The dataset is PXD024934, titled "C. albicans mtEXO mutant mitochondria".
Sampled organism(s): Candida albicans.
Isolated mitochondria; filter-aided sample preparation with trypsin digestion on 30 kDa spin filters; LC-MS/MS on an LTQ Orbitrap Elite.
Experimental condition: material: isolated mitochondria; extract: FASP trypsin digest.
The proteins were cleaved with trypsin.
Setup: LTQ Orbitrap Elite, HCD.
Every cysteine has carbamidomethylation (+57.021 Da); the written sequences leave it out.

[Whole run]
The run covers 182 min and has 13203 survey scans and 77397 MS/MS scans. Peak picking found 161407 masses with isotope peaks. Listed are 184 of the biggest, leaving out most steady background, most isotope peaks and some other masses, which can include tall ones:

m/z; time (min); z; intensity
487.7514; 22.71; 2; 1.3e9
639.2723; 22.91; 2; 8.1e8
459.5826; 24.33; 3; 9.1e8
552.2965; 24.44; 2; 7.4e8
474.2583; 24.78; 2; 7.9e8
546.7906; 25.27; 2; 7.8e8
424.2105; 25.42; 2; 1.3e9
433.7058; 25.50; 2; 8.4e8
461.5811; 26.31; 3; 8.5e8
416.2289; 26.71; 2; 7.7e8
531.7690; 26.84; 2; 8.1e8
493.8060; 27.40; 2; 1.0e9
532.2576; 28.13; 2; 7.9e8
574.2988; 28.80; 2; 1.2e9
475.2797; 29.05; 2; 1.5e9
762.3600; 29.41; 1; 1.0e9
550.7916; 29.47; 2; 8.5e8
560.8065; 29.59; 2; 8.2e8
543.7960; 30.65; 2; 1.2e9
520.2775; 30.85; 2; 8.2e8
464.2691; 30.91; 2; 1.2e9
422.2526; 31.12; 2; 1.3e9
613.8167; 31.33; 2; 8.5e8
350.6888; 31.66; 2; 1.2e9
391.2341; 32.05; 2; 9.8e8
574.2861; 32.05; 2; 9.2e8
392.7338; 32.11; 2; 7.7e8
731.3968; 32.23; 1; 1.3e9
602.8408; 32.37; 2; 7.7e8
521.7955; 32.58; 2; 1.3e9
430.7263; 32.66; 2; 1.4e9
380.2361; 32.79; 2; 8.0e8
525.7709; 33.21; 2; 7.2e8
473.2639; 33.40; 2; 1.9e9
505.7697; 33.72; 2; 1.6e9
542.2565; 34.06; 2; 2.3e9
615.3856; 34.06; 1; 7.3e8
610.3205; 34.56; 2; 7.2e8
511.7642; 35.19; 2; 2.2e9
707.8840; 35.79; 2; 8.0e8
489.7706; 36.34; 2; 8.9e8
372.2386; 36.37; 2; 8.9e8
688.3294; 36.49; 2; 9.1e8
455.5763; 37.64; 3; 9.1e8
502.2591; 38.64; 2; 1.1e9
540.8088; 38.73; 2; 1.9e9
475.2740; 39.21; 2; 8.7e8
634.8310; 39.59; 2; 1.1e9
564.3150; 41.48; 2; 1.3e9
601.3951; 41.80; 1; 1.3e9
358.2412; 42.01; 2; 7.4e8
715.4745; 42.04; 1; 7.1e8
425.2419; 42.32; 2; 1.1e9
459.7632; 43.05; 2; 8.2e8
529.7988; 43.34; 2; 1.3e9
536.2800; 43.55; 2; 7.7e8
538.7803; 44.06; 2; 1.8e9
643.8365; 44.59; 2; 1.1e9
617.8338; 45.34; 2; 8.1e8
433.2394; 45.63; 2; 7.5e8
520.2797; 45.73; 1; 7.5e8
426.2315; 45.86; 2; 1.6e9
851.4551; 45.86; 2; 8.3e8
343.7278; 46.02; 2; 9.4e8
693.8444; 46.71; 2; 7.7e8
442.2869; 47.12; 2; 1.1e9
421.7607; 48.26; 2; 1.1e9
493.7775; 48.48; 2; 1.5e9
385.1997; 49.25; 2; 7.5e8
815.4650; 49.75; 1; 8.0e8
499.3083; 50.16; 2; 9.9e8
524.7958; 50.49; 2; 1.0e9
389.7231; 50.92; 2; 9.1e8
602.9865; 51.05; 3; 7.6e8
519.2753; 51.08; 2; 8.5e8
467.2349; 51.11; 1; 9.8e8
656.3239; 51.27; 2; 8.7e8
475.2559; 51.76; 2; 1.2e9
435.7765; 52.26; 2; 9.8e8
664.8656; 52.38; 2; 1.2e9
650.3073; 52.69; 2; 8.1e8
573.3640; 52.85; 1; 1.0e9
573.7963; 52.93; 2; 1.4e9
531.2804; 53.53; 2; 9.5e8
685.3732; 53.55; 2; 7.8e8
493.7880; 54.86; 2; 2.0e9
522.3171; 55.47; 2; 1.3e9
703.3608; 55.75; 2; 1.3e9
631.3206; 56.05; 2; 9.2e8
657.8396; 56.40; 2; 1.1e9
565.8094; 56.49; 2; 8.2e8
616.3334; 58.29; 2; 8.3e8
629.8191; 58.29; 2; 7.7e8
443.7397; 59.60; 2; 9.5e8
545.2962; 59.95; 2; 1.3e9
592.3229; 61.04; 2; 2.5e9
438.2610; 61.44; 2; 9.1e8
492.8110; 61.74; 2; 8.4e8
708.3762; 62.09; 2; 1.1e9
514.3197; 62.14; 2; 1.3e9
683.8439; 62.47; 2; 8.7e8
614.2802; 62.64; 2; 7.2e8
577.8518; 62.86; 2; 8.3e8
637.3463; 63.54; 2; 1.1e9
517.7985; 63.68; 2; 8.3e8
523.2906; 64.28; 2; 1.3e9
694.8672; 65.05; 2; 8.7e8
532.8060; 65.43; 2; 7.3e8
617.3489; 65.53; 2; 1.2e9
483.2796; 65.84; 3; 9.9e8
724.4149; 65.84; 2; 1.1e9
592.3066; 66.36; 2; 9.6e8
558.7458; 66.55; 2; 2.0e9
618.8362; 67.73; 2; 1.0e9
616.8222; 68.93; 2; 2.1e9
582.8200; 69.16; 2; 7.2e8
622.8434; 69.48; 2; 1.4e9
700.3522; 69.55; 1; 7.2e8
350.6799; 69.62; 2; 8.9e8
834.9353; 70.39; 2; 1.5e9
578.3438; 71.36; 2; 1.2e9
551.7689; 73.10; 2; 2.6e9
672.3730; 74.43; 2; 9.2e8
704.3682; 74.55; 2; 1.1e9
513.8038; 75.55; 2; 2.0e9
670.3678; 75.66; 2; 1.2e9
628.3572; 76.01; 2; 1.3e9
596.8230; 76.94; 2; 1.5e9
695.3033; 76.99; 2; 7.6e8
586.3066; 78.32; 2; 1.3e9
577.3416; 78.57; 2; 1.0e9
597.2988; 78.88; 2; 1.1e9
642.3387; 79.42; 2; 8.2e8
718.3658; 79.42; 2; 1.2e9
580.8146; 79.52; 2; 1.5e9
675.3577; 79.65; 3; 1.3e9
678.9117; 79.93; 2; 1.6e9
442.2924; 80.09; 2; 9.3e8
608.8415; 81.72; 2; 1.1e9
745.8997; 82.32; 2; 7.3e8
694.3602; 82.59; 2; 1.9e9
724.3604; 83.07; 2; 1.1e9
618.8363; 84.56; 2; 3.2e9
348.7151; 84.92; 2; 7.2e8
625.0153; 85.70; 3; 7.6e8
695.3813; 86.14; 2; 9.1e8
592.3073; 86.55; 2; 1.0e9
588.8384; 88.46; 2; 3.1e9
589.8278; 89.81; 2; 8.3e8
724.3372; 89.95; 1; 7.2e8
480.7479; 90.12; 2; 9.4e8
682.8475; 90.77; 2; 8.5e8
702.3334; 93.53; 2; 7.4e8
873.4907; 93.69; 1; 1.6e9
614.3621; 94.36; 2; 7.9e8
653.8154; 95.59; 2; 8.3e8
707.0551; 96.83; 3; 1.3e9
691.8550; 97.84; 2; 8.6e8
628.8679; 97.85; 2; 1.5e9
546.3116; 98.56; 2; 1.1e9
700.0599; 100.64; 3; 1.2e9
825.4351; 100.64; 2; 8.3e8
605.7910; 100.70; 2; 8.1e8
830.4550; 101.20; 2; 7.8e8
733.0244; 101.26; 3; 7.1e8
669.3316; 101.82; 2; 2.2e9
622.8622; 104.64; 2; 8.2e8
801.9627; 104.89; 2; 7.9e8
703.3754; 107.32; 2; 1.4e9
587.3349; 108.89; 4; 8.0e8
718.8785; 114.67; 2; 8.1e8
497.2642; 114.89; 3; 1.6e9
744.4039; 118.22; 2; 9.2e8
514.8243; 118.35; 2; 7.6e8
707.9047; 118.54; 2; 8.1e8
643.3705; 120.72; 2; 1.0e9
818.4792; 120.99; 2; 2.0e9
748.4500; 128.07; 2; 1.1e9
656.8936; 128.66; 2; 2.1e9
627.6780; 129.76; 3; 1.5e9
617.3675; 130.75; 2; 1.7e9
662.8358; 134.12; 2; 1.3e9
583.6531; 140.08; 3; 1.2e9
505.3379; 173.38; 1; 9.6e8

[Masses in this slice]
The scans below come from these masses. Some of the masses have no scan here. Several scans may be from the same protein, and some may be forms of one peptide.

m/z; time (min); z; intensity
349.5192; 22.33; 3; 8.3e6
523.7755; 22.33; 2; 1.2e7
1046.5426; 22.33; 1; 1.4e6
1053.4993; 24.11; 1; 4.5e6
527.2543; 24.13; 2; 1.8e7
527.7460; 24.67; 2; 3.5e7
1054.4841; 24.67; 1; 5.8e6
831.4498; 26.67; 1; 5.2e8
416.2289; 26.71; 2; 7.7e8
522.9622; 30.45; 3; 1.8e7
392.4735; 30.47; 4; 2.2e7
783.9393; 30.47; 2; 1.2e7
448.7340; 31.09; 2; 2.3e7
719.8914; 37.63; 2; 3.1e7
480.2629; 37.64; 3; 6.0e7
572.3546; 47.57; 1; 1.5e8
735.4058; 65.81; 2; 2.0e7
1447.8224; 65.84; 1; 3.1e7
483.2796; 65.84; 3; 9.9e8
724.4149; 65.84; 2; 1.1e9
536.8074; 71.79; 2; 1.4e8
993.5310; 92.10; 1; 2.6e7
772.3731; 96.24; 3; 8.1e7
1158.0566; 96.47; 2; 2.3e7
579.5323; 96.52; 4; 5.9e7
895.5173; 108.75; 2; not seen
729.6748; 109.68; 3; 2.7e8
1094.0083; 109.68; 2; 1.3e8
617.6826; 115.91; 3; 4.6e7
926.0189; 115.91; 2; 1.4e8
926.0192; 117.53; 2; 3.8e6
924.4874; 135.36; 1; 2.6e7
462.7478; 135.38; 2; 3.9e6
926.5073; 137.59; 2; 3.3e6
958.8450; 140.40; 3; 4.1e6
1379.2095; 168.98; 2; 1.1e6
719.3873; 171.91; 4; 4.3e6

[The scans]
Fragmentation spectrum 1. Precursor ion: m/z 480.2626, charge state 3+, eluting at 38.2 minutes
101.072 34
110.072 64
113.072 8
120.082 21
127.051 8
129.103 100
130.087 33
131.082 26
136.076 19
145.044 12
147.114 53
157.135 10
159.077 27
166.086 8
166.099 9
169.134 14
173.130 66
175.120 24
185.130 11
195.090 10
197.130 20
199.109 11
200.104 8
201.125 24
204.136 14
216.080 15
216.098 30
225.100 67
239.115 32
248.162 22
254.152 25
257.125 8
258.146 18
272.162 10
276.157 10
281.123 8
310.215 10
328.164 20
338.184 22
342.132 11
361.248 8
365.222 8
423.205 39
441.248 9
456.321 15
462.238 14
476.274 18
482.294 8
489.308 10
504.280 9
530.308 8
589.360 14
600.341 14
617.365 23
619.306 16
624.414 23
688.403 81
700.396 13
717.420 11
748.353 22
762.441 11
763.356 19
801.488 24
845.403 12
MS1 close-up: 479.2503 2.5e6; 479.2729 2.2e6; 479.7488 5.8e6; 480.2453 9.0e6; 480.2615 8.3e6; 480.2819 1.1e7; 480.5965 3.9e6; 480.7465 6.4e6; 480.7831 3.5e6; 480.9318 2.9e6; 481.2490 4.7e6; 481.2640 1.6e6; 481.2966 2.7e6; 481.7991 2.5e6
Assignment: HTPVLKPDEFQK (confidence 0.90)
Labelled peaks:
101.07  imm(Q)
110.07  imm(H)
120.08  imm(F)
129.10  y_1-H2O
130.09  y_1-NH3
147.11  y_1
239.12  b_2
258.15  y_2-NH3
530.31  b_5-H2O
763.36  y_6
Likely co-fragmented peptide: ASLAQQITK [z=2] - b_2 159.08, y_2 248.16, b_3 272.16, y_5 617.37, y_6 688.40, y_7 801.49

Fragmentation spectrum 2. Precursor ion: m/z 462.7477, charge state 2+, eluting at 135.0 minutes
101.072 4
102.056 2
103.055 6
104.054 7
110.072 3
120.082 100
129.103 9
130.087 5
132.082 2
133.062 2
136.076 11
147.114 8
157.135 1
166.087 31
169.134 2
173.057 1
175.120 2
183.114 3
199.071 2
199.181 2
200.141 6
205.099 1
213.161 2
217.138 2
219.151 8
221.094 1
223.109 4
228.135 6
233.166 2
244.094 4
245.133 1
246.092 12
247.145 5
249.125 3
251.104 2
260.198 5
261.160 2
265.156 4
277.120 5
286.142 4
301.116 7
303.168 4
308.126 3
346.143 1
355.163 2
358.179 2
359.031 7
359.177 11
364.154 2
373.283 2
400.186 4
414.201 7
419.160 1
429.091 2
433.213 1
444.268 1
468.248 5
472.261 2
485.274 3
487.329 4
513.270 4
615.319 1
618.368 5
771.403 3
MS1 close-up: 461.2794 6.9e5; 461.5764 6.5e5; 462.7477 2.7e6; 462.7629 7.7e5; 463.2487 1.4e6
Assignment: LGDQVFVF (confidence 0.99)
Labelled peaks:
101.07  imm(Q)
120.08  imm(F)
166.09  y_1
173.06  internal GD
200.14  internal QV-CO
228.14  internal QV
244.09  internal DQ
247.15  y_2-H2O
265.16  y_2
286.14  b_3
301.12  internal GDQ
400.19  internal GDQV
414.20  b_4
485.27  a_5
513.27  b_5

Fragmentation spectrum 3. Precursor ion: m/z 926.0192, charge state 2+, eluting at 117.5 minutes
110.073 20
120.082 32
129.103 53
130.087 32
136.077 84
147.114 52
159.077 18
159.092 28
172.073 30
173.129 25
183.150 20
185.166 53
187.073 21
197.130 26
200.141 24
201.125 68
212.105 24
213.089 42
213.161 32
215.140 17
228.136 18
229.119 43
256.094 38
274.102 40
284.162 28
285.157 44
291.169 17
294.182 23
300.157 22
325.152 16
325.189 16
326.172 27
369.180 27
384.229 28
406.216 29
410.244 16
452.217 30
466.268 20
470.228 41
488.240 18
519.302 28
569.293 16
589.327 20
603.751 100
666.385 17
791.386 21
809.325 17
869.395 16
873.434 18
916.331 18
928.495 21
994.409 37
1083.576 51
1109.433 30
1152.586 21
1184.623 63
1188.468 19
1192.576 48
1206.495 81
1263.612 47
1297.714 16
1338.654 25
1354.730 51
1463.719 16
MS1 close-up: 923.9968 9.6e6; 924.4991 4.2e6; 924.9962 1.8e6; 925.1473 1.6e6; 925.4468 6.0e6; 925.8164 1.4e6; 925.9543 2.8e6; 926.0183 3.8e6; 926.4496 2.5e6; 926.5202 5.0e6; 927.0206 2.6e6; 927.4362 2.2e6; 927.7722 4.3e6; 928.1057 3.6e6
Assignment: LVNGLGLTGTTASSLTAFK (confidence 0.99)
Labelled peaks:
120.08  imm(F)
129.10  y_1-H2O
130.09  y_1-NH3
147.11  y_1
185.17  a_2
213.16  b_2
228.14  internal GLG
285.16  internal NGL
294.18  y_2
384.23  b_4
466.27  y_4
666.39  y_6
1083.58  y_11
1184.62  y_12
1297.71  y_13
1354.73  y_14
Likely co-fragmented peptide: LPDWGEYQNEVLCVK [z=2] - b_3 326.17, y_3 406.22, y_4 519.30, y_9 1152.59

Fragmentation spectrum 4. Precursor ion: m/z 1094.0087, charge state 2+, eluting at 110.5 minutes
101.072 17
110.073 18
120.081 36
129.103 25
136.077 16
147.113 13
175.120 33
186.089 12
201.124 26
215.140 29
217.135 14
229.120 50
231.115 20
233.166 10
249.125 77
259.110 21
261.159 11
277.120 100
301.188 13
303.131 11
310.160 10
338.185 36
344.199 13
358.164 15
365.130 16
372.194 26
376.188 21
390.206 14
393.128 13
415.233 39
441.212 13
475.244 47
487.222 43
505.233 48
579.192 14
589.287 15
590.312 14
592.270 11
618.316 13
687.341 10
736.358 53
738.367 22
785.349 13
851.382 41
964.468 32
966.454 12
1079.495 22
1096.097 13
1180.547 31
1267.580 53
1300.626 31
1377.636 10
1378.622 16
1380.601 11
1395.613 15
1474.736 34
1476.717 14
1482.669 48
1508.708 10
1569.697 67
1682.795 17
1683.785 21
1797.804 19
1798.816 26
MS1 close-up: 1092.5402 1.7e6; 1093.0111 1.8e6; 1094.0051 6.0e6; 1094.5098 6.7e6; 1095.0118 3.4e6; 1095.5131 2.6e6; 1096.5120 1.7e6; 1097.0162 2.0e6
Assignment: EFIDLSSQSTDIDFNHYR (confidence 0.99)
Labelled peaks:
101.07  imm(Q)
110.07  imm(H)
120.08  imm(F)
136.08  imm(Y)
175.12  y_1
201.12  internal LS
229.12  internal ID
233.17  internal FI-CO
249.13  a_2
259.11  b_2-H2O
261.16  internal FI
277.12  b_2
303.13  internal SSQ
338.19  y_2
372.19  b_3-H2O
376.19  internal FID
390.21  b_3
475.24  y_3
487.22  b_4-H2O
505.23  b_4
589.29  y_4
618.32  b_5
687.34  b_6-H2O
736.36  y_5
785.35  y_13++
851.38  y_6
964.47  y_7
1079.50  y_8
1180.55  y_9
1267.58  y_10
1377.64  y_11-H2O
1378.62  y_11-NH3
1482.67  y_12
1569.70  y_13
1682.80  y_14
1683.79  y_14 iso1
1797.80  y_15
1798.82  y_15 iso1

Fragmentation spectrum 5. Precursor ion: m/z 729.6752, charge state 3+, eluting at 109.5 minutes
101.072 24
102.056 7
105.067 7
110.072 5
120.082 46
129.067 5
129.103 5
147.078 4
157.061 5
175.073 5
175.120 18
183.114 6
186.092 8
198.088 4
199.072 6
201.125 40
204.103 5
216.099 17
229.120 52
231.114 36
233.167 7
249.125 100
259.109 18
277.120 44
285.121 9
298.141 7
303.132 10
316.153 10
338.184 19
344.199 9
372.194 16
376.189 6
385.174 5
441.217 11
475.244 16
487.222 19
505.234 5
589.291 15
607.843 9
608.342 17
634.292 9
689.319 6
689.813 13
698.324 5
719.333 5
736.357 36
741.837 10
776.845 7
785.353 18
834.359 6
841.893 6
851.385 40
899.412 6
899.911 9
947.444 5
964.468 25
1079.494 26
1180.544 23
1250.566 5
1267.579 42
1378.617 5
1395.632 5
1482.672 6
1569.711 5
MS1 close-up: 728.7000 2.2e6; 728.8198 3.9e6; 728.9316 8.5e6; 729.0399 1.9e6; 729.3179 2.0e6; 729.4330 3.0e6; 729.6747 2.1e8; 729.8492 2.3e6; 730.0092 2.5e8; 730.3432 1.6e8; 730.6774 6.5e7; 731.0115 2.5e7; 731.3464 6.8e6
The same neutral mass as scan 4, at another charge. Shared peaks include scan 4's y_6, y_7, y_8, y_9, y_10, y_12, y_13 and y_13++.
Assignment: EFIDLSSQSTDIDFNHYR (confidence 0.99)
Labelled peaks:
101.07  imm(Q)
102.06  a_1
110.07  imm(H)
120.08  imm(F)
147.08  internal SS-CO
157.06  internal SS-H2O
175.07  internal SS
175.12  y_1
183.11  internal LS-H2O
198.09  internal SQ-H2O
201.13  internal LS
216.10  internal SQ
229.12  internal ID
249.13  a_2
259.11  b_2-H2O
277.12  b_2
285.12  internal SSQ-H2O
298.14  internal DLS-H2O
303.13  internal SSQ
316.15  internal DLS
338.18  y_2
372.19  b_3-H2O
376.19  internal FID
475.24  y_3
487.22  b_4-H2O
505.23  b_4
589.29  y_4
634.29  y_10++
689.32  y_11-H2O++
689.81  y_11-NH3++
698.32  y_11++
719.33  y_5-NH3
736.36  y_5
741.84  y_12++
776.85  y_13-NH3++
785.35  y_13++
834.36  y_6-NH3
841.89  y_14++
851.39  y_6
899.41  y_15++
899.91  y_15++ iso1
947.44  y_7-NH3
964.47  y_7
1079.49  y_8
1180.54  y_9
1267.58  y_10
1378.62  y_11-NH3
1395.63  y_11
1482.67  y_12
1569.71  y_13

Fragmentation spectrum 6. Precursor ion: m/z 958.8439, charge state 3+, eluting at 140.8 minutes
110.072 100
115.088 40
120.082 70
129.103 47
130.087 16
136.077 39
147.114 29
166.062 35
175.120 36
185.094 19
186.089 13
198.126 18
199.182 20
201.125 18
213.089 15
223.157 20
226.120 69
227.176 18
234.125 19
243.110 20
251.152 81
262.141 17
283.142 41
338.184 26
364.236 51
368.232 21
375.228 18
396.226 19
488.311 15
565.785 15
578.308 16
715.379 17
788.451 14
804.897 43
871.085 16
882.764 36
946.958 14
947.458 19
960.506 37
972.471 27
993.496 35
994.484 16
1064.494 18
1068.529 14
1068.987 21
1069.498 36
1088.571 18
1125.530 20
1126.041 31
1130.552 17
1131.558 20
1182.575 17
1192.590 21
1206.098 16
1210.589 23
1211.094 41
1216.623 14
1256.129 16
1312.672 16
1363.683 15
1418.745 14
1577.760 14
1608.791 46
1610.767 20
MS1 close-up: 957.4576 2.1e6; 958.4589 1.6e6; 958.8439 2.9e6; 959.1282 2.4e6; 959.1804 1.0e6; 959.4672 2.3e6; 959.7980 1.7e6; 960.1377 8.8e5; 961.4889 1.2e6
Assignment: IHLVYANVTESDILLKEELDNFAAR selected as M+1 (confidence 0.75); IHLVYAN(+0.98)VTESDILLKEELDNFAAR (confidence 0.15)
Either deamidation, or the instrument picked a heavier isotope.
Labelled peaks (top candidate):
110.07  imm(H)
120.08  imm(F)
136.08  imm(Y)
175.12  y_1
223.16  a_2
251.15  b_2
364.24  b_3
578.31  y_5
1064.49  y_9
1192.59  y_10
1206.10  y_21++
1210.59  b_11-NH3
1418.75  y_12

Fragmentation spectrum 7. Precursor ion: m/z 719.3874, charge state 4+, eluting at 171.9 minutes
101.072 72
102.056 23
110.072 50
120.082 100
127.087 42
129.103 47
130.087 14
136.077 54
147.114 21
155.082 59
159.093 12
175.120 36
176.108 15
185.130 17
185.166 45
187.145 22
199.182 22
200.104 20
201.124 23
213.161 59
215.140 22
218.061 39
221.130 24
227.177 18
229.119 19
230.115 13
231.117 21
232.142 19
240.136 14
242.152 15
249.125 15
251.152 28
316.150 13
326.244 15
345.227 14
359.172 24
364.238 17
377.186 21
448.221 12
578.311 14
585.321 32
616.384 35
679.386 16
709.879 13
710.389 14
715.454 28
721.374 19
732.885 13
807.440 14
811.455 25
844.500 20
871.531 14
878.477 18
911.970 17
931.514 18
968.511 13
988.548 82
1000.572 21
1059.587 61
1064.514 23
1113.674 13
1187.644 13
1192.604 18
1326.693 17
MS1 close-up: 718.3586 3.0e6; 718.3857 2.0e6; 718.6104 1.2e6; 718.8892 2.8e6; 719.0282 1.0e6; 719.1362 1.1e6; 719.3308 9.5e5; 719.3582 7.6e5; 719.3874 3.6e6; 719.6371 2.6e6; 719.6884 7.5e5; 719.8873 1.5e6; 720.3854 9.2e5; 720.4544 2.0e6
Assignment: IHLVYANVTESDILLKEELDNFAAR selected as M+1 (confidence 0.90)
Labelled peaks:
102.06  imm(E)
110.07  imm(H)
120.08  imm(F)
136.08  imm(Y)
175.12  y_1
251.15  b_2
316.15  internal SDI
364.24  b_3
448.22  internal VYAN
578.31  y_5
679.39  b_6-H2O
709.88  y_12++
811.46  b_7
1064.51  y_9
1192.60  y_10

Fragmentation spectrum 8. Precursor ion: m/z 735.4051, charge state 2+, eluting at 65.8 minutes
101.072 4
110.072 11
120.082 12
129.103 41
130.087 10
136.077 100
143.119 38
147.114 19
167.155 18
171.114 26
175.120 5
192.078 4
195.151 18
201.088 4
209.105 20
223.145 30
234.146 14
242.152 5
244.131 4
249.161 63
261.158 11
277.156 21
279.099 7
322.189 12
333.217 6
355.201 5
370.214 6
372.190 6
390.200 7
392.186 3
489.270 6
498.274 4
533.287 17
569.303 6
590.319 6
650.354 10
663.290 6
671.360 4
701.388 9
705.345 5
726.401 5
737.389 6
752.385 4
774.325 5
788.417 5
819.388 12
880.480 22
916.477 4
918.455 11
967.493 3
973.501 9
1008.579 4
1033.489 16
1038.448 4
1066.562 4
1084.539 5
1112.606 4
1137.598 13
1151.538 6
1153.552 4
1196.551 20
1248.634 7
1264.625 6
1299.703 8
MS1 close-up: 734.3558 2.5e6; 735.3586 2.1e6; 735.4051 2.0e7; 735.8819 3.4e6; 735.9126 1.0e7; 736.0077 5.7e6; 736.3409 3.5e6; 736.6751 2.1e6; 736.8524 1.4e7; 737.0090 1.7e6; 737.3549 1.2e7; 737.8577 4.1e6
Assignment: AVSGFKPVTIDVSK + a sodium ion in place of a proton (+21.982 Da) (site open) (confidence 0.40)
Labelled peaks:
120.08  imm(F)
129.10  y_1-H2O
130.09  y_1-NH3
143.12  a_2
147.11  y_1
171.11  b_2
234.15  y_2
244.13  internal VSG
333.22  y_3
569.30  b_11++
650.35  y_12++
726.40  precursor-H2O++
880.48  y_8
1008.58  y_9
1137.60  b_11
1299.70  y_12

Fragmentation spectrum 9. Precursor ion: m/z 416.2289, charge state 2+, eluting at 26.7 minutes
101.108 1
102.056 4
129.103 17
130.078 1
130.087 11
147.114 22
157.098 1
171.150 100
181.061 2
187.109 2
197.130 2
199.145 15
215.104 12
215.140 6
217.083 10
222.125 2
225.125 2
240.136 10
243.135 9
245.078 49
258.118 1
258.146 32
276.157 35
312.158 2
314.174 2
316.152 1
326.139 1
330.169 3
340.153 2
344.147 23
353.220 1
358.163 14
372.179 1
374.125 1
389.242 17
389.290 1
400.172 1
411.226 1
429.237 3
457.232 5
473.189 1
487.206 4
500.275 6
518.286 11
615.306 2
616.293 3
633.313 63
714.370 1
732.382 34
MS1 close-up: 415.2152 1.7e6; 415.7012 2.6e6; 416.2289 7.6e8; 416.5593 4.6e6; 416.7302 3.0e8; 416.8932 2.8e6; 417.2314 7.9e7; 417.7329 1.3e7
Assignment: VVDEIEK (confidence 0.99)
Labelled peaks:
101.11  imm(K)
102.06  imm(E)
129.10  y_1-H2O
130.09  y_1-NH3
147.11  y_1
171.15  a_2
187.11  internal VD-CO
199.15  b_2
215.10  internal VD
215.14  internal EI-CO
217.08  internal DE-CO
225.13  internal EI-H2O
243.14  internal EI
245.08  internal DE
258.15  y_2-H2O
276.16  y_2
314.17  b_3
326.14  internal VDE-H2O
340.15  internal DEI-H2O
344.15  internal VDE
358.16  internal DEI
372.18  internal EIE
389.24  y_3
457.23  internal VDEI
487.21  internal DEIE
500.28  y_4-H2O
518.29  y_4
615.31  y_5-H2O
633.31  y_5
714.37  y_6-H2O
732.38  y_6

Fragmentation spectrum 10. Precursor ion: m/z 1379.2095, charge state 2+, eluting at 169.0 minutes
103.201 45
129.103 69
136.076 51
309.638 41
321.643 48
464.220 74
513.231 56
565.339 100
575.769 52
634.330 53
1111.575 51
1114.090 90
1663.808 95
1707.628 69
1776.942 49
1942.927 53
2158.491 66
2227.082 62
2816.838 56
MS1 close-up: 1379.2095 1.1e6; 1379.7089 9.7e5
Assignment: KEFIDLSSQSTDIDFNHYRSILK selected as M+1 (confidence 0.30)
Labelled peaks:
129.10  y_1-H2O
136.08  imm(Y)

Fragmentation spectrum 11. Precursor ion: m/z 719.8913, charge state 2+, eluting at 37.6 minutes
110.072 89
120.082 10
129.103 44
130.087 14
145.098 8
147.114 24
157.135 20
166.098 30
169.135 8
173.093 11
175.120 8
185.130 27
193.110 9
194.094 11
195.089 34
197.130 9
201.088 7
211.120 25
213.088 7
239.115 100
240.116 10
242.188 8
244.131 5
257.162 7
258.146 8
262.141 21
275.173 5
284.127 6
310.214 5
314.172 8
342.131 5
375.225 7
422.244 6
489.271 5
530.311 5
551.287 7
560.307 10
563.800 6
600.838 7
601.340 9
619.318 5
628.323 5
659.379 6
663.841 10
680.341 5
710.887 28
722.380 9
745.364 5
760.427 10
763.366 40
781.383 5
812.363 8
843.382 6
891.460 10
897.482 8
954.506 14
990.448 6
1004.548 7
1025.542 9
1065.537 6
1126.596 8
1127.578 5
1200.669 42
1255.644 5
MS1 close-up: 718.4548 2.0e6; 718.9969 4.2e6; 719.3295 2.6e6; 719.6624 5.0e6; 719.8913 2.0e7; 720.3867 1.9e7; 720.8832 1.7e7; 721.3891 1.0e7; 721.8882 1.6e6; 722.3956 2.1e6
Same neutral mass as scan 1, in a different charge state. Recurring here: scan 1's b_2, y_1 and y_6.
Assignment: HTPVLKPDEFQK (confidence 0.99)
Labelled peaks:
110.07  imm(H)
120.08  imm(F)
129.10  y_1-H2O
130.09  y_1-NH3
147.11  y_1
169.14  internal PV-CO
197.13  internal PV
211.12  a_2
213.09  internal PD
239.12  b_2
240.12  b_2 iso1
242.19  internal LK
257.16  y_2-H2O
258.15  y_2-NH3
275.17  y_2
310.21  internal PVL
342.13  internal PDE
422.24  y_3
530.31  b_5-H2O
551.29  y_4
600.84  y_10++
601.34  y_10++ iso1
710.89  precursor-H2O++
763.37  y_6
891.46  y_7
1004.55  y_8
1200.67  y_10

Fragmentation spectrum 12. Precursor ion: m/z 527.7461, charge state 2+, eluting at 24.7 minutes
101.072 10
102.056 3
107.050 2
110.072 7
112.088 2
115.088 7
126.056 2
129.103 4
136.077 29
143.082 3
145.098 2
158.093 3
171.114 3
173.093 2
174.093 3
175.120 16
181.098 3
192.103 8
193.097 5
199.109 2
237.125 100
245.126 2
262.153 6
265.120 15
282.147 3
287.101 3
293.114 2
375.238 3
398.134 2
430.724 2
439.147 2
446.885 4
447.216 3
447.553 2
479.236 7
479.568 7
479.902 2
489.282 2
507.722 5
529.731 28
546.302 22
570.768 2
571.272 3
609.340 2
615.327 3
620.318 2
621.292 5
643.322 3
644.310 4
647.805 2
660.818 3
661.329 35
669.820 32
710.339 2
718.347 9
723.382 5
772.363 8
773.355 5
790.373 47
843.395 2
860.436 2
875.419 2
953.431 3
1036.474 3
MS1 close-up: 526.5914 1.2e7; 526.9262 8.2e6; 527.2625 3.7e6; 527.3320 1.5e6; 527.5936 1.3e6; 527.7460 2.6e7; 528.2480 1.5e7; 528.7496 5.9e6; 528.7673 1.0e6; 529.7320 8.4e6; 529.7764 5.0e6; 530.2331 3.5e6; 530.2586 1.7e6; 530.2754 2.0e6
Assignment: TYEN(+0.98)GNISR (confidence 0.99)
Labelled peaks:
102.06  imm(E)
112.09  imm(R-NH3)
136.08  imm(Y)
158.09  y_1-NH3
175.12  y_1
237.13  a_2
245.13  y_2-NH3
262.15  y_2
265.12  b_2
287.10  internal N(+0.98)GN
293.11  internal YE
375.24  y_3
489.28  y_4
546.30  y_5
643.32  y_6-H2O
644.31  y_6-NH3
661.33  y_6
772.36  y_7-H2O
790.37  y_7
953.43  y_8

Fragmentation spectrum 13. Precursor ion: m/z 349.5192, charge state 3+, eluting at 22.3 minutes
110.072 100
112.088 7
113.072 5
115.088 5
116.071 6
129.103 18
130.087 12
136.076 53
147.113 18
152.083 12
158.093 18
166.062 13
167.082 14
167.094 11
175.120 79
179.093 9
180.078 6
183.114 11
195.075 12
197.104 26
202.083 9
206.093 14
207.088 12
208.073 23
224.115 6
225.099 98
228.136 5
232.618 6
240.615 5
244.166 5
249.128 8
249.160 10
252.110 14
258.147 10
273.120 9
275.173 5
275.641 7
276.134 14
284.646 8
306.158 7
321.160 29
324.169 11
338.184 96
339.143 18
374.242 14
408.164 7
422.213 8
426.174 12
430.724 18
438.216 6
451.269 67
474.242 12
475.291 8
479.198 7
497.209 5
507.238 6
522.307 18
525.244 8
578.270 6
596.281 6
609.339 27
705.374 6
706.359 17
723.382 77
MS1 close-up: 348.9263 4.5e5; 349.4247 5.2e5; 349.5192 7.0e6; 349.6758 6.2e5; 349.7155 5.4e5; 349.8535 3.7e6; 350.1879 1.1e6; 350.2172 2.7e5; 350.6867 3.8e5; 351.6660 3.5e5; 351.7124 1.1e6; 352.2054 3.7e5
Assignment: VSHNSAIYR (confidence 0.99)
Labelled peaks:
110.07  imm(H)
112.09  imm(R-NH3)
136.08  imm(Y)
158.09  y_1-NH3
175.12  y_1
197.10  internal SH-CO
202.08  internal NS
207.09  internal SH-H2O
224.12  internal HN-CO
225.10  internal SH
252.11  internal HN
273.12  internal NSA
306.16  b_3-H2O
321.16  y_2-NH3
324.17  b_3
338.18  y_2
339.14  internal SHN
422.21  y_7-NH3++
426.17  internal SHNS
430.72  y_7++
438.22  b_4
451.27  y_3
474.24  y_8++
507.24  b_5-H2O
522.31  y_4
525.24  b_5
578.27  b_6-H2O
596.28  b_6
609.34  y_5
705.37  y_6-H2O
706.36  y_6-NH3
723.38  y_6

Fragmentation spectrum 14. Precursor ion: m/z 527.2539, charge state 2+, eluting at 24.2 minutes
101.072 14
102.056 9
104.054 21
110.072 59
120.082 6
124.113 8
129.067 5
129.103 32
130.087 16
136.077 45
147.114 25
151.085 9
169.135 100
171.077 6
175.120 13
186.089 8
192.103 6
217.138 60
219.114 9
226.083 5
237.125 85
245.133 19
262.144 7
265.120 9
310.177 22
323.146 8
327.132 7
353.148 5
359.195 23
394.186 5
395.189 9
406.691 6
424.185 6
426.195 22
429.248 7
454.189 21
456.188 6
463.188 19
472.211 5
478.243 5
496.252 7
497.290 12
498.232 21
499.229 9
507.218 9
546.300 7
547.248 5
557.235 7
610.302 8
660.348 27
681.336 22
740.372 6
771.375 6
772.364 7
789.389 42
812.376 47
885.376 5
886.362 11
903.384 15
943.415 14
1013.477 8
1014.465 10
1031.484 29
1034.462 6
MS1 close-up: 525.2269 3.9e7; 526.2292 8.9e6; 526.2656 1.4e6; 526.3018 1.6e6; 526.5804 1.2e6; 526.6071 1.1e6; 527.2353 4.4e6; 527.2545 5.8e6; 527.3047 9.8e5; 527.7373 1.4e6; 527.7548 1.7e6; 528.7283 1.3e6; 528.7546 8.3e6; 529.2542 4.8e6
Compared with scan 12, the neutral mass is about 0.98 Da lighter. Recurring here: that scan's b_2, y_1 and y_5. Shifted by that mass: that scan's y_6 to 660.35, y_7 to 789.39.
Assignment: TYENGNISR (confidence 0.99)
Labelled peaks:
102.06  imm(E)
136.08  imm(Y)
175.12  y_1
237.13  a_2
265.12  b_2
546.30  y_5
660.35  y_6
771.38  y_7-H2O
772.36  y_7-NH3
789.39  y_7

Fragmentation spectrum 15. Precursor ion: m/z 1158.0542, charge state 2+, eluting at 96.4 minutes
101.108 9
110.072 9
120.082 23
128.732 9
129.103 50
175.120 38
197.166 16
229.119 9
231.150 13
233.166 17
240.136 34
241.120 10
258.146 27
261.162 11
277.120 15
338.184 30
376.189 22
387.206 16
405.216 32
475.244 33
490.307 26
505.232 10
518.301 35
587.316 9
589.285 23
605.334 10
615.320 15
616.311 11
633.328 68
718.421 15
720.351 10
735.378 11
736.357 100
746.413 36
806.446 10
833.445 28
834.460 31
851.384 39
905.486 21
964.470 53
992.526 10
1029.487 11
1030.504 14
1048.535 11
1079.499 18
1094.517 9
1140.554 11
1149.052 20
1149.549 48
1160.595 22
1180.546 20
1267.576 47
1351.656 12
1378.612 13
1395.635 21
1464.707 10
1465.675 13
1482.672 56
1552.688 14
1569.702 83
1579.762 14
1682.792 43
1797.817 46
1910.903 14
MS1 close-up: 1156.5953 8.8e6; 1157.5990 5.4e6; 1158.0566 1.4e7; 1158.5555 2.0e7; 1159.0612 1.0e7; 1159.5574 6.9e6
Compared with scan 5, the neutral mass is about 128.09 Da heavier. The peaks in common include scan 5's y_6, y_7, y_8, y_9, y_10, y_11, y_12 and y_13. Moved by the same mass: that scan's b_2 to 405.22 (b_3 here), b_4 to 633.33 (b_5 here).
Assignment: KEFIDLSSQSTDIDFNHYR (confidence 0.99)
Labelled peaks:
101.11  a_1
110.07  imm(H)
120.08  imm(F)
175.12  y_1
229.12  internal ID
233.17  internal FI-CO
240.14  b_2-H2O
241.12  b_2-NH3
258.15  b_2
261.16  internal FI
277.12  internal EF
338.18  y_2
376.19  internal FID
387.21  b_3-H2O
405.22  b_3
475.24  y_3
490.31  a_4
505.23  internal EFID
518.30  b_4
589.29  y_4
605.33  a_5
615.32  b_5-H2O
633.33  b_5
718.42  a_6
736.36  y_5
746.41  b_6
833.45  b_7
851.38  y_6
964.47  y_7
1029.49  y_17++
1048.54  b_9
1079.50  y_8
1149.05  precursor-H2O++
1149.55  precursor-NH3++
1180.55  y_9
1267.58  y_10
1351.66  b_12
1378.61  y_11-NH3
1395.64  y_11
1482.67  y_12
1552.69  y_13-NH3
1569.70  y_13
1579.76  b_14
1682.79  y_14
1797.82  y_15
1910.90  y_16

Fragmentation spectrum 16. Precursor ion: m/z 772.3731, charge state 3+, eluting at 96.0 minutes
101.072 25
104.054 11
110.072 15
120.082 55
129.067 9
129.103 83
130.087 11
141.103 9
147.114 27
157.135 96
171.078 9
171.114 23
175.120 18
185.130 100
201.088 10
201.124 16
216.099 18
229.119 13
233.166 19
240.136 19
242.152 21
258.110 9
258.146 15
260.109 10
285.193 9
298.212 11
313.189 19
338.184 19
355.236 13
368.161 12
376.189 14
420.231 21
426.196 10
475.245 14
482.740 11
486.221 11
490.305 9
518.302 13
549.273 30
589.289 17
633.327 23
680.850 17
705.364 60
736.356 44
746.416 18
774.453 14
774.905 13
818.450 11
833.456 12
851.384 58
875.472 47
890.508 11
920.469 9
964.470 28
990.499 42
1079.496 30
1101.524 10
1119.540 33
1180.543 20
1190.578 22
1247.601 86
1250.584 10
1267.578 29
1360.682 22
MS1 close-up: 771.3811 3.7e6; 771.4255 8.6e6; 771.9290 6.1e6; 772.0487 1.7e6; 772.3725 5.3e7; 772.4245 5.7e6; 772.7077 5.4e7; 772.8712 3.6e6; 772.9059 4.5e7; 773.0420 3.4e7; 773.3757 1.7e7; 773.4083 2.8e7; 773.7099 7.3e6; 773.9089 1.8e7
Same neutral mass as scan 15, at another charge and at about the same time. Recurring here: scan 15's y_3, y_4, y_5, y_6, y_7, y_8, y_9 and y_10.
Assignment: KEFIDLSSQSTDIDFNHYR (confidence 0.99)
Labelled peaks:
101.07  imm(Q)
110.07  imm(H)
120.08  imm(F)
175.12  y_1
240.14  b_2-H2O
258.15  b_2
338.18  y_2
376.19  internal FID
426.20  y_6++
475.25  y_3
482.74  y_7++
490.31  a_4
518.30  b_4
589.29  y_4
633.33  b_5
736.36  y_5
746.42  b_6
851.38  y_6
920.47  b_8
964.47  y_7
1079.50  y_8
1180.54  y_9
1267.58  y_10
Likely co-fragmented peptide: AIIGAEDGLGVECLK [z=2] - y_1 147.11, b_2 185.13, b_3 298.21, b_4 355.24, y_3 420.23, y_4 549.27, y_6 705.36, y_7 818.45, y_8 875.47, y_9 990.50, y_10 1119.54, y_11 1190.58, y_12 1247.60, y_13 1360.68

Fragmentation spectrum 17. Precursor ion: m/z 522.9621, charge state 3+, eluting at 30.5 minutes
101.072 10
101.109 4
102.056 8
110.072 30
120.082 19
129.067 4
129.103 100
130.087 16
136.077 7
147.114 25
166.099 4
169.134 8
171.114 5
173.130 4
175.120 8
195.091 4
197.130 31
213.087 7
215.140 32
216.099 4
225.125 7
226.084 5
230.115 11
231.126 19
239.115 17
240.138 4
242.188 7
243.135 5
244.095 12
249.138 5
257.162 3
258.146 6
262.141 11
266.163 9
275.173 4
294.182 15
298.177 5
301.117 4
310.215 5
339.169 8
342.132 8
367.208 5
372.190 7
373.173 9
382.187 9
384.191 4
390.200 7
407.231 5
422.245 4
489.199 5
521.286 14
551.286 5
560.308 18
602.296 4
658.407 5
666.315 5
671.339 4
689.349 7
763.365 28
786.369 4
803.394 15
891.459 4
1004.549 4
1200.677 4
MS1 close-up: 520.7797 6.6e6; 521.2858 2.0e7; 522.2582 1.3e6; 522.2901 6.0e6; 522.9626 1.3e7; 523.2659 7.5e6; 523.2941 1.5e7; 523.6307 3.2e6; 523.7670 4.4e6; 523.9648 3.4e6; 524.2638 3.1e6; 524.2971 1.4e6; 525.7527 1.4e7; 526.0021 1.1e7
Compared with scan 11, this peptide measures about 128.10 Da heavier. The peaks in common include scan 11's y_1, y_2, y_3, y_4, y_6, y_7, y_8 and y_10. Moved by the same mass: scan 11's b_2 to 367.21 (b_3 here).
Assignment: KHTPVLKPDEFQK (confidence 0.99)
Labelled peaks:
101.07  imm(Q)
101.11  a_1
102.06  imm(E)
110.07  imm(H)
120.08  imm(F)
129.10  y_1-H2O
130.09  y_1-NH3
147.11  y_1
249.14  b_2-NH3
257.16  y_2-H2O
258.15  y_2-NH3
266.16  b_2
275.17  y_2
298.18  internal TPV
310.22  internal PVL
342.13  internal PDE
367.21  b_3
382.19  y_6++
422.25  y_3
489.20  internal PDEF
551.29  y_4
658.41  b_6-H2O
666.32  y_5
763.37  y_6
891.46  y_7
1004.55  y_8
1200.68  y_10
Likely co-fragmented peptide: ELNEGLQDK [z=2] - b_2 243.14, y_2 262.14, y_3 390.20, y_5 560.31, y_6 689.35, y_7 803.39

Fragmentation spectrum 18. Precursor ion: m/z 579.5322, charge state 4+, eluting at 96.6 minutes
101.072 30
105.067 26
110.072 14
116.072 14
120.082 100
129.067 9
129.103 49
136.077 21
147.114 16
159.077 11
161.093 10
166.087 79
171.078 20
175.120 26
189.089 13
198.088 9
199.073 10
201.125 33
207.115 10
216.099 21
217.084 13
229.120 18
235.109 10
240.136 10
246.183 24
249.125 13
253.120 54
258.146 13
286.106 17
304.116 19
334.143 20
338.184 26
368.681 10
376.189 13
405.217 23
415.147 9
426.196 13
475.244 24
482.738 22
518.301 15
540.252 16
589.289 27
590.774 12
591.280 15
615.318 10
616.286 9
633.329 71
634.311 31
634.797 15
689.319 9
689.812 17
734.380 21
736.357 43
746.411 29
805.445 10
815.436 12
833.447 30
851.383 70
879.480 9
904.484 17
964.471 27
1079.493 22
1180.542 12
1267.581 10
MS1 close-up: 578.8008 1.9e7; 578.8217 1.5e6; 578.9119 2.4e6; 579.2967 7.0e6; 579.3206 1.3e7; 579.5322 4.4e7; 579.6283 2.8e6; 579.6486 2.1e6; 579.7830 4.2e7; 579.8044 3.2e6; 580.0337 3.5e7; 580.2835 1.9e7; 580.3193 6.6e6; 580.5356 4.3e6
Same neutral mass as scan 16, at another charge. The peaks in common include that scan's y_5, y_6, y_6++, y_7, y_7++, y_8, y_9 and y_10.
Assignment: KEFIDLSSQSTDIDFNHYR (confidence 0.99)
Labelled peaks:
101.07  imm(Q)
110.07  imm(H)
120.08  imm(F)
136.08  imm(Y)
161.09  internal ST-CO
171.08  internal ST-H2O
175.12  y_1
189.09  internal ST
198.09  internal SQ-H2O
199.07  internal TD-H2O
201.13  internal LS
216.10  internal SQ
217.08  internal TD
229.12  internal ID
240.14  b_2-H2O
258.15  b_2
286.11  internal STD-H2O
304.12  internal STD
338.18  y_2
368.68  y_5++
376.19  internal FID
405.22  b_3
426.20  y_6++
475.24  y_3
482.74  y_7++
518.30  b_4
540.25  y_8++
589.29  y_4
590.77  y_9++
591.28  y_9++ iso1
615.32  b_5-H2O
633.33  b_5
689.32  y_11-H2O++
689.81  y_11-NH3++
736.36  y_5
746.41  b_6
805.45  a_7
815.44  b_7-H2O
833.45  b_7
851.38  y_6
964.47  y_7
1079.49  y_8
1180.54  y_9
1267.58  y_10

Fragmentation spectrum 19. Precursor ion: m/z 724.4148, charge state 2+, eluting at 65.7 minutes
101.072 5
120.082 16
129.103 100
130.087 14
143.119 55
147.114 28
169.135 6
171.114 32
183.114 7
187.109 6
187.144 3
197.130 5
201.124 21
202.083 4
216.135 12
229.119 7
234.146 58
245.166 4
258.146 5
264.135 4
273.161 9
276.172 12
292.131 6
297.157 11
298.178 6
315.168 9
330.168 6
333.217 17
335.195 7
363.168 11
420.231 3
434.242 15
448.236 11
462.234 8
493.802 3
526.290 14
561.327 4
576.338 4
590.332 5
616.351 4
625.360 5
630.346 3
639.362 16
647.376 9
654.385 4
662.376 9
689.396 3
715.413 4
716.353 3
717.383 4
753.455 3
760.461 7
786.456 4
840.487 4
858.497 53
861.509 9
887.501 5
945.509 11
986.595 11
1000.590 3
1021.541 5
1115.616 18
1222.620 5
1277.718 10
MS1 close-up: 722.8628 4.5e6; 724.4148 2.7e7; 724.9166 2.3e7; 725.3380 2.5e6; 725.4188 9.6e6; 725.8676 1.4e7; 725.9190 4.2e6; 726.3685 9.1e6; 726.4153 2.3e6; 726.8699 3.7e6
Assignment: AVSGFKPVTIDVSK (confidence 0.99)
Labelled peaks:
120.08  imm(F)
129.10  y_1-H2O
130.09  y_1-NH3
143.12  a_2
147.11  y_1
169.14  internal PV-CO
171.11  b_2
183.11  internal VT-H2O
187.11  internal VS
197.13  internal PV
201.12  internal VT
216.14  y_2-H2O
229.12  internal ID
234.15  y_2
258.15  b_3
276.17  internal FK
292.13  internal SGF
297.16  b_4-H2O
298.18  internal PVT
315.17  b_4
330.17  internal TID
333.22  y_3
335.20  b_7-H2O++
434.24  a_5
462.23  b_5
493.80  y_9++
526.29  internal PVTID
561.33  y_5
590.33  b_6
625.36  internal PVTIDV
639.36  y_12++
662.38  y_6
715.41  precursor-H2O++
786.46  b_8
840.49  y_8-H2O
858.50  y_8
887.50  b_9
986.60  y_9
1000.59  b_10
1115.62  b_11
1277.72  y_12

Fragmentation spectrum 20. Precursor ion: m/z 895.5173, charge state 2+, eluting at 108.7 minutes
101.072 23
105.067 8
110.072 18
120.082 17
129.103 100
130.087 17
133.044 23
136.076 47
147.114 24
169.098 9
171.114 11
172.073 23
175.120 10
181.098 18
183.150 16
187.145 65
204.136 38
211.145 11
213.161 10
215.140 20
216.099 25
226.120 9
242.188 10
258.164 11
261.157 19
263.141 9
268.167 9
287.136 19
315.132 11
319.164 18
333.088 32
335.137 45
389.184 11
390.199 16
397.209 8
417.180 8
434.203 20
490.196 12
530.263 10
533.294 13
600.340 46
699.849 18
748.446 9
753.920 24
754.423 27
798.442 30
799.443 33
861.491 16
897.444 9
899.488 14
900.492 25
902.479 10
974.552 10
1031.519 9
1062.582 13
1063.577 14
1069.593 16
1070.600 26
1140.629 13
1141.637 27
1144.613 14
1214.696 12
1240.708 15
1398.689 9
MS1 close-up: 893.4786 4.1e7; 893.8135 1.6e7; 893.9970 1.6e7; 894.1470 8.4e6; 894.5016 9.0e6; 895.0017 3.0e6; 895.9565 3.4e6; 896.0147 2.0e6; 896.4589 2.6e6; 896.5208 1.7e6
Assignment: LGLPIGQHISIGATIDGK (confidence 0.90)
Labelled peaks:
101.07  imm(Q)
110.07  imm(H)
129.10  y_1-H2O
130.09  y_1-NH3
147.11  y_1
171.11  b_2
204.14  y_2
319.16  y_3
533.29  y_5
753.92  y_15++
754.42  y_15++ iso1
799.44  b_8-NH3
974.55  y_10
1240.71  b_13-NH3

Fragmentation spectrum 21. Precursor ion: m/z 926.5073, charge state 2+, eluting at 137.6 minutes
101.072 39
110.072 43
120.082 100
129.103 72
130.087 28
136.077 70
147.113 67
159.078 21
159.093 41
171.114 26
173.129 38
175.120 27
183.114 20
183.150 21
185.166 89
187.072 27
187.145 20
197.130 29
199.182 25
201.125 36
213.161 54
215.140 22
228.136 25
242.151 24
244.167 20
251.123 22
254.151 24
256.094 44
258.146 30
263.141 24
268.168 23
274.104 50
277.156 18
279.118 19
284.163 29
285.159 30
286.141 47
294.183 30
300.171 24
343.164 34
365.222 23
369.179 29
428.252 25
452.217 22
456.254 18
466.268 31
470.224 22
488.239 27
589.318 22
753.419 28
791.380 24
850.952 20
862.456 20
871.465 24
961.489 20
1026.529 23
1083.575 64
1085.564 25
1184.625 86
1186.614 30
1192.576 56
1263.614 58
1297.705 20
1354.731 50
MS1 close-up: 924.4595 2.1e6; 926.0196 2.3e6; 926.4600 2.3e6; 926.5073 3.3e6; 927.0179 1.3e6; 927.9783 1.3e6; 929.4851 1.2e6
Compared with scan 3, this peptide measures about 0.98 Da heavier. Recurring here: that scan's b_2, y_1, y_2, y_4, y_11, y_12, y_13 and y_14.
Assignment: LVN(+0.98)GLGLTGTTASSLTAFK (confidence 0.95)
Labelled peaks:
120.08  imm(F)
129.10  y_1-H2O
130.09  y_1-NH3
147.11  y_1
185.17  a_2
213.16  b_2
228.14  internal GLG
277.16  y_2-NH3
286.14  internal N(+0.98)GL
294.18  y_2
343.16  internal N(+0.98)GLG
365.22  y_3
466.27  y_4
753.42  y_7
1083.58  y_11
1184.63  y_12
1297.71  y_13
1354.73  y_14

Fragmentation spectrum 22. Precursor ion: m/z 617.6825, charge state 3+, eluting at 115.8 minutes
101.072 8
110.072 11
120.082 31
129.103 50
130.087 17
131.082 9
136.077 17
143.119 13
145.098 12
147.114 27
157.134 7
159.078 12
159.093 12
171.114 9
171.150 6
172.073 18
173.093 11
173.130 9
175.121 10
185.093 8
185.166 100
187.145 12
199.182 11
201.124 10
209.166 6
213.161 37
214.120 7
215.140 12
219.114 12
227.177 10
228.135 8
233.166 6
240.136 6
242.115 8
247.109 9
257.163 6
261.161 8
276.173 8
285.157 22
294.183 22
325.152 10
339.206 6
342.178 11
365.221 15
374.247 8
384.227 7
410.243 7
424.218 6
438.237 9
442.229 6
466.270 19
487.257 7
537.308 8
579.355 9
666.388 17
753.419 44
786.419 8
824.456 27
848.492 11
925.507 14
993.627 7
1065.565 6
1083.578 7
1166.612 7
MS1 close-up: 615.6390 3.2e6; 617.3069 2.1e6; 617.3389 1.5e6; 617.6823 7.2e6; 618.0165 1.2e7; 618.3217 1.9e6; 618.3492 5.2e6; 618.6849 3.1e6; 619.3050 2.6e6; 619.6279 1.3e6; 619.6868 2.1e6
The same neutral mass as scan 3, in a different charge state, but 2 min earlier. The peaks in common include scan 3's b_2, b_4, y_1, y_2, y_4, y_6 and y_11.
Assignment: LVNGLGLTGTTASSLTAFK (confidence 0.99)
Labelled peaks:
120.08  imm(F)
129.10  y_1-H2O
130.09  y_1-NH3
131.08  internal TG-CO
143.12  internal GL-CO
145.10  internal TA-CO
147.11  y_1
159.08  internal TG
171.11  internal GL
172.07  internal NG
173.09  internal TA
173.13  internal SL-CO
185.17  a_2
187.15  internal LT-CO
201.12  internal SL
213.16  b_2
214.12  internal VN
215.14  internal LT
219.11  internal AF
228.14  internal GLG
276.17  y_2-H2O
285.16  internal NGL
294.18  y_2
342.18  internal NGLG
365.22  y_3
384.23  b_4
466.27  y_4
537.31  b_6-NH3
579.36  y_5
666.39  y_6
753.42  y_7
824.46  y_8
925.51  y_9
1065.57  y_11-H2O
1083.58  y_11
1166.61  y_12-H2O

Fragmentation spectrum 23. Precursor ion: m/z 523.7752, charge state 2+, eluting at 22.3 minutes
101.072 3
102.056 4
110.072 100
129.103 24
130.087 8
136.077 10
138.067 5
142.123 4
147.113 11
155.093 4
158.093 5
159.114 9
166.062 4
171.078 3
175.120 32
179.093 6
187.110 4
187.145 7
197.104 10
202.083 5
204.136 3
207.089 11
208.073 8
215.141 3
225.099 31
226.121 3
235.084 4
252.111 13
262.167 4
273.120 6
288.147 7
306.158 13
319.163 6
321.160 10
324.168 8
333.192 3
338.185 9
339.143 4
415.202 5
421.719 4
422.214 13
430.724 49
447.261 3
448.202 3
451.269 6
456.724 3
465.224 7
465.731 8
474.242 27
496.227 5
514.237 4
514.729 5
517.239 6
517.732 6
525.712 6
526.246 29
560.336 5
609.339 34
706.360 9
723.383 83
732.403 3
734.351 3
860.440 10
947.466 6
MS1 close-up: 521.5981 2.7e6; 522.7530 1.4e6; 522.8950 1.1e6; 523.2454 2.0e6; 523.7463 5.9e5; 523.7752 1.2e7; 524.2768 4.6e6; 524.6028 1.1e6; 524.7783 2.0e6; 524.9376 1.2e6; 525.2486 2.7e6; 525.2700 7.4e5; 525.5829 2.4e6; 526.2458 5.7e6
Same neutral mass as scan 13, at another charge and at about the same time. Shared peaks include scan 13's b_3, y_1, y_2, y_3, y_5, y_6, y_7++ and y_8++.
Assignment: VSHNSAIYR (confidence 0.99)
Labelled peaks:
110.07  imm(H)
136.08  imm(Y)
158.09  y_1-NH3
159.11  a_2
175.12  y_1
187.11  b_2
197.10  internal SH-CO
202.08  internal NS
207.09  internal SH-H2O
225.10  internal SH
252.11  internal HN
273.12  internal NSA
306.16  b_3-H2O
321.16  y_2-NH3
324.17  b_3
338.19  y_2
339.14  internal SHN
421.72  y_7-H2O++
422.21  y_7-NH3++
430.72  y_7++
451.27  y_3
465.73  y_8-NH3++
474.24  y_8++
609.34  y_5
706.36  y_6-NH3
723.38  y_6
860.44  y_7
947.47  y_8

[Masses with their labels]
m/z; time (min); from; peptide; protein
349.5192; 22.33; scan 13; VSHNSAIYR; CBR1
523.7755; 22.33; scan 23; VSHNSAIYR; CBR1
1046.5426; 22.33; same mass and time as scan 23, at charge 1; VSHNSAIYR; CBR1
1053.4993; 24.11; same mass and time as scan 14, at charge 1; TYENGNISR; CBR1
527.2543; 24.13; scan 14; TYENGNISR; CBR1
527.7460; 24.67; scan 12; TYEN(+0.98)GNISR; CBR1
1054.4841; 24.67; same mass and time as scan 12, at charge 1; TYEN(+0.98)GNISR; CBR1
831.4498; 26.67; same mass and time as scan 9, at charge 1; VVDEIEK; ATP7
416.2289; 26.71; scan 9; VVDEIEK; ATP7
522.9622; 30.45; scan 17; KHTPVLKPDEFQK; CBR1
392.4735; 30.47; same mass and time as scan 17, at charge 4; KHTPVLKPDEFQK; CBR1
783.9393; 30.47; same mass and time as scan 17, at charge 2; KHTPVLKPDEFQK; CBR1
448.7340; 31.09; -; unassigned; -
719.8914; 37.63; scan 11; HTPVLKPDEFQK; CBR1
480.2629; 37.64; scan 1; HTPVLKPDEFQK; CBR1
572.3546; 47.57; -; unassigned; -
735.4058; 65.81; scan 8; AVSGFKPVTIDVSK plus a sodium ion in place of a proton (+21.982 Da), site not determined (only a guess); ATP7, if the peptide is right
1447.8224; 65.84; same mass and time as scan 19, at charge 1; AVSGFKPVTIDVSK; ATP7
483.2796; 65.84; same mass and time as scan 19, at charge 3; AVSGFKPVTIDVSK; ATP7
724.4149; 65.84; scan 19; AVSGFKPVTIDVSK; ATP7
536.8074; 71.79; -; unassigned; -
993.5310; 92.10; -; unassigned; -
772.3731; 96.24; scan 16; KEFIDLSSQSTDIDFNHYR; ATP7
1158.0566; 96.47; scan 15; KEFIDLSSQSTDIDFNHYR; ATP7
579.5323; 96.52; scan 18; KEFIDLSSQSTDIDFNHYR; ATP7
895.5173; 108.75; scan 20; LGLPIGQHISIGATIDGK; CBR1
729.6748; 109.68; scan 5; EFIDLSSQSTDIDFNHYR; ATP7
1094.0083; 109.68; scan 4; EFIDLSSQSTDIDFNHYR; ATP7
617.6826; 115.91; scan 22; LVNGLGLTGTTASSLTAFK; ATP7
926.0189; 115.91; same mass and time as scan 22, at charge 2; LVNGLGLTGTTASSLTAFK; ATP7
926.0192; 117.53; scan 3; LVNGLGLTGTTASSLTAFK; ATP7
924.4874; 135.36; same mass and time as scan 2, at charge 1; LGDQVFVF; CBR1
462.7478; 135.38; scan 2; LGDQVFVF; CBR1
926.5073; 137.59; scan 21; LVN(+0.98)GLGLTGTTASSLTAFK; ATP7
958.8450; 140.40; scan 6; IHLVYANVTESDILLKEELDNFAAR selected as M+1 (uncertain); CBR1
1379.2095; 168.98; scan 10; KEFIDLSSQSTDIDFNHYRSILK selected as M+1 (only a guess); ATP7, if the peptide is right
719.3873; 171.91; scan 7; IHLVYANVTESDILLKEELDNFAAR selected as M+1; CBR1

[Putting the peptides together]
- Scans 1, 2, 6, 7, 11, 12, 13, 14, 17, 20 and 23: 7 peptides of NADH-cytochrome b5 reductase 1 (CBR1, Q59P03). These scans cover residues 43-55, 64-72, 82-99, 123-131, 190-214 and 287-294 of its 294 residues.
- Scans 3, 4, 5, 9, 15, 16, 18, 19, 21 and 22: 5 peptides of ATP synthase subunit d, mitochondrial (ATP7, Q59PV8). These scans cover residues 17-35, 43-61 and 69-89 of its 174 residues. Scans 8 and 10 may belong here too.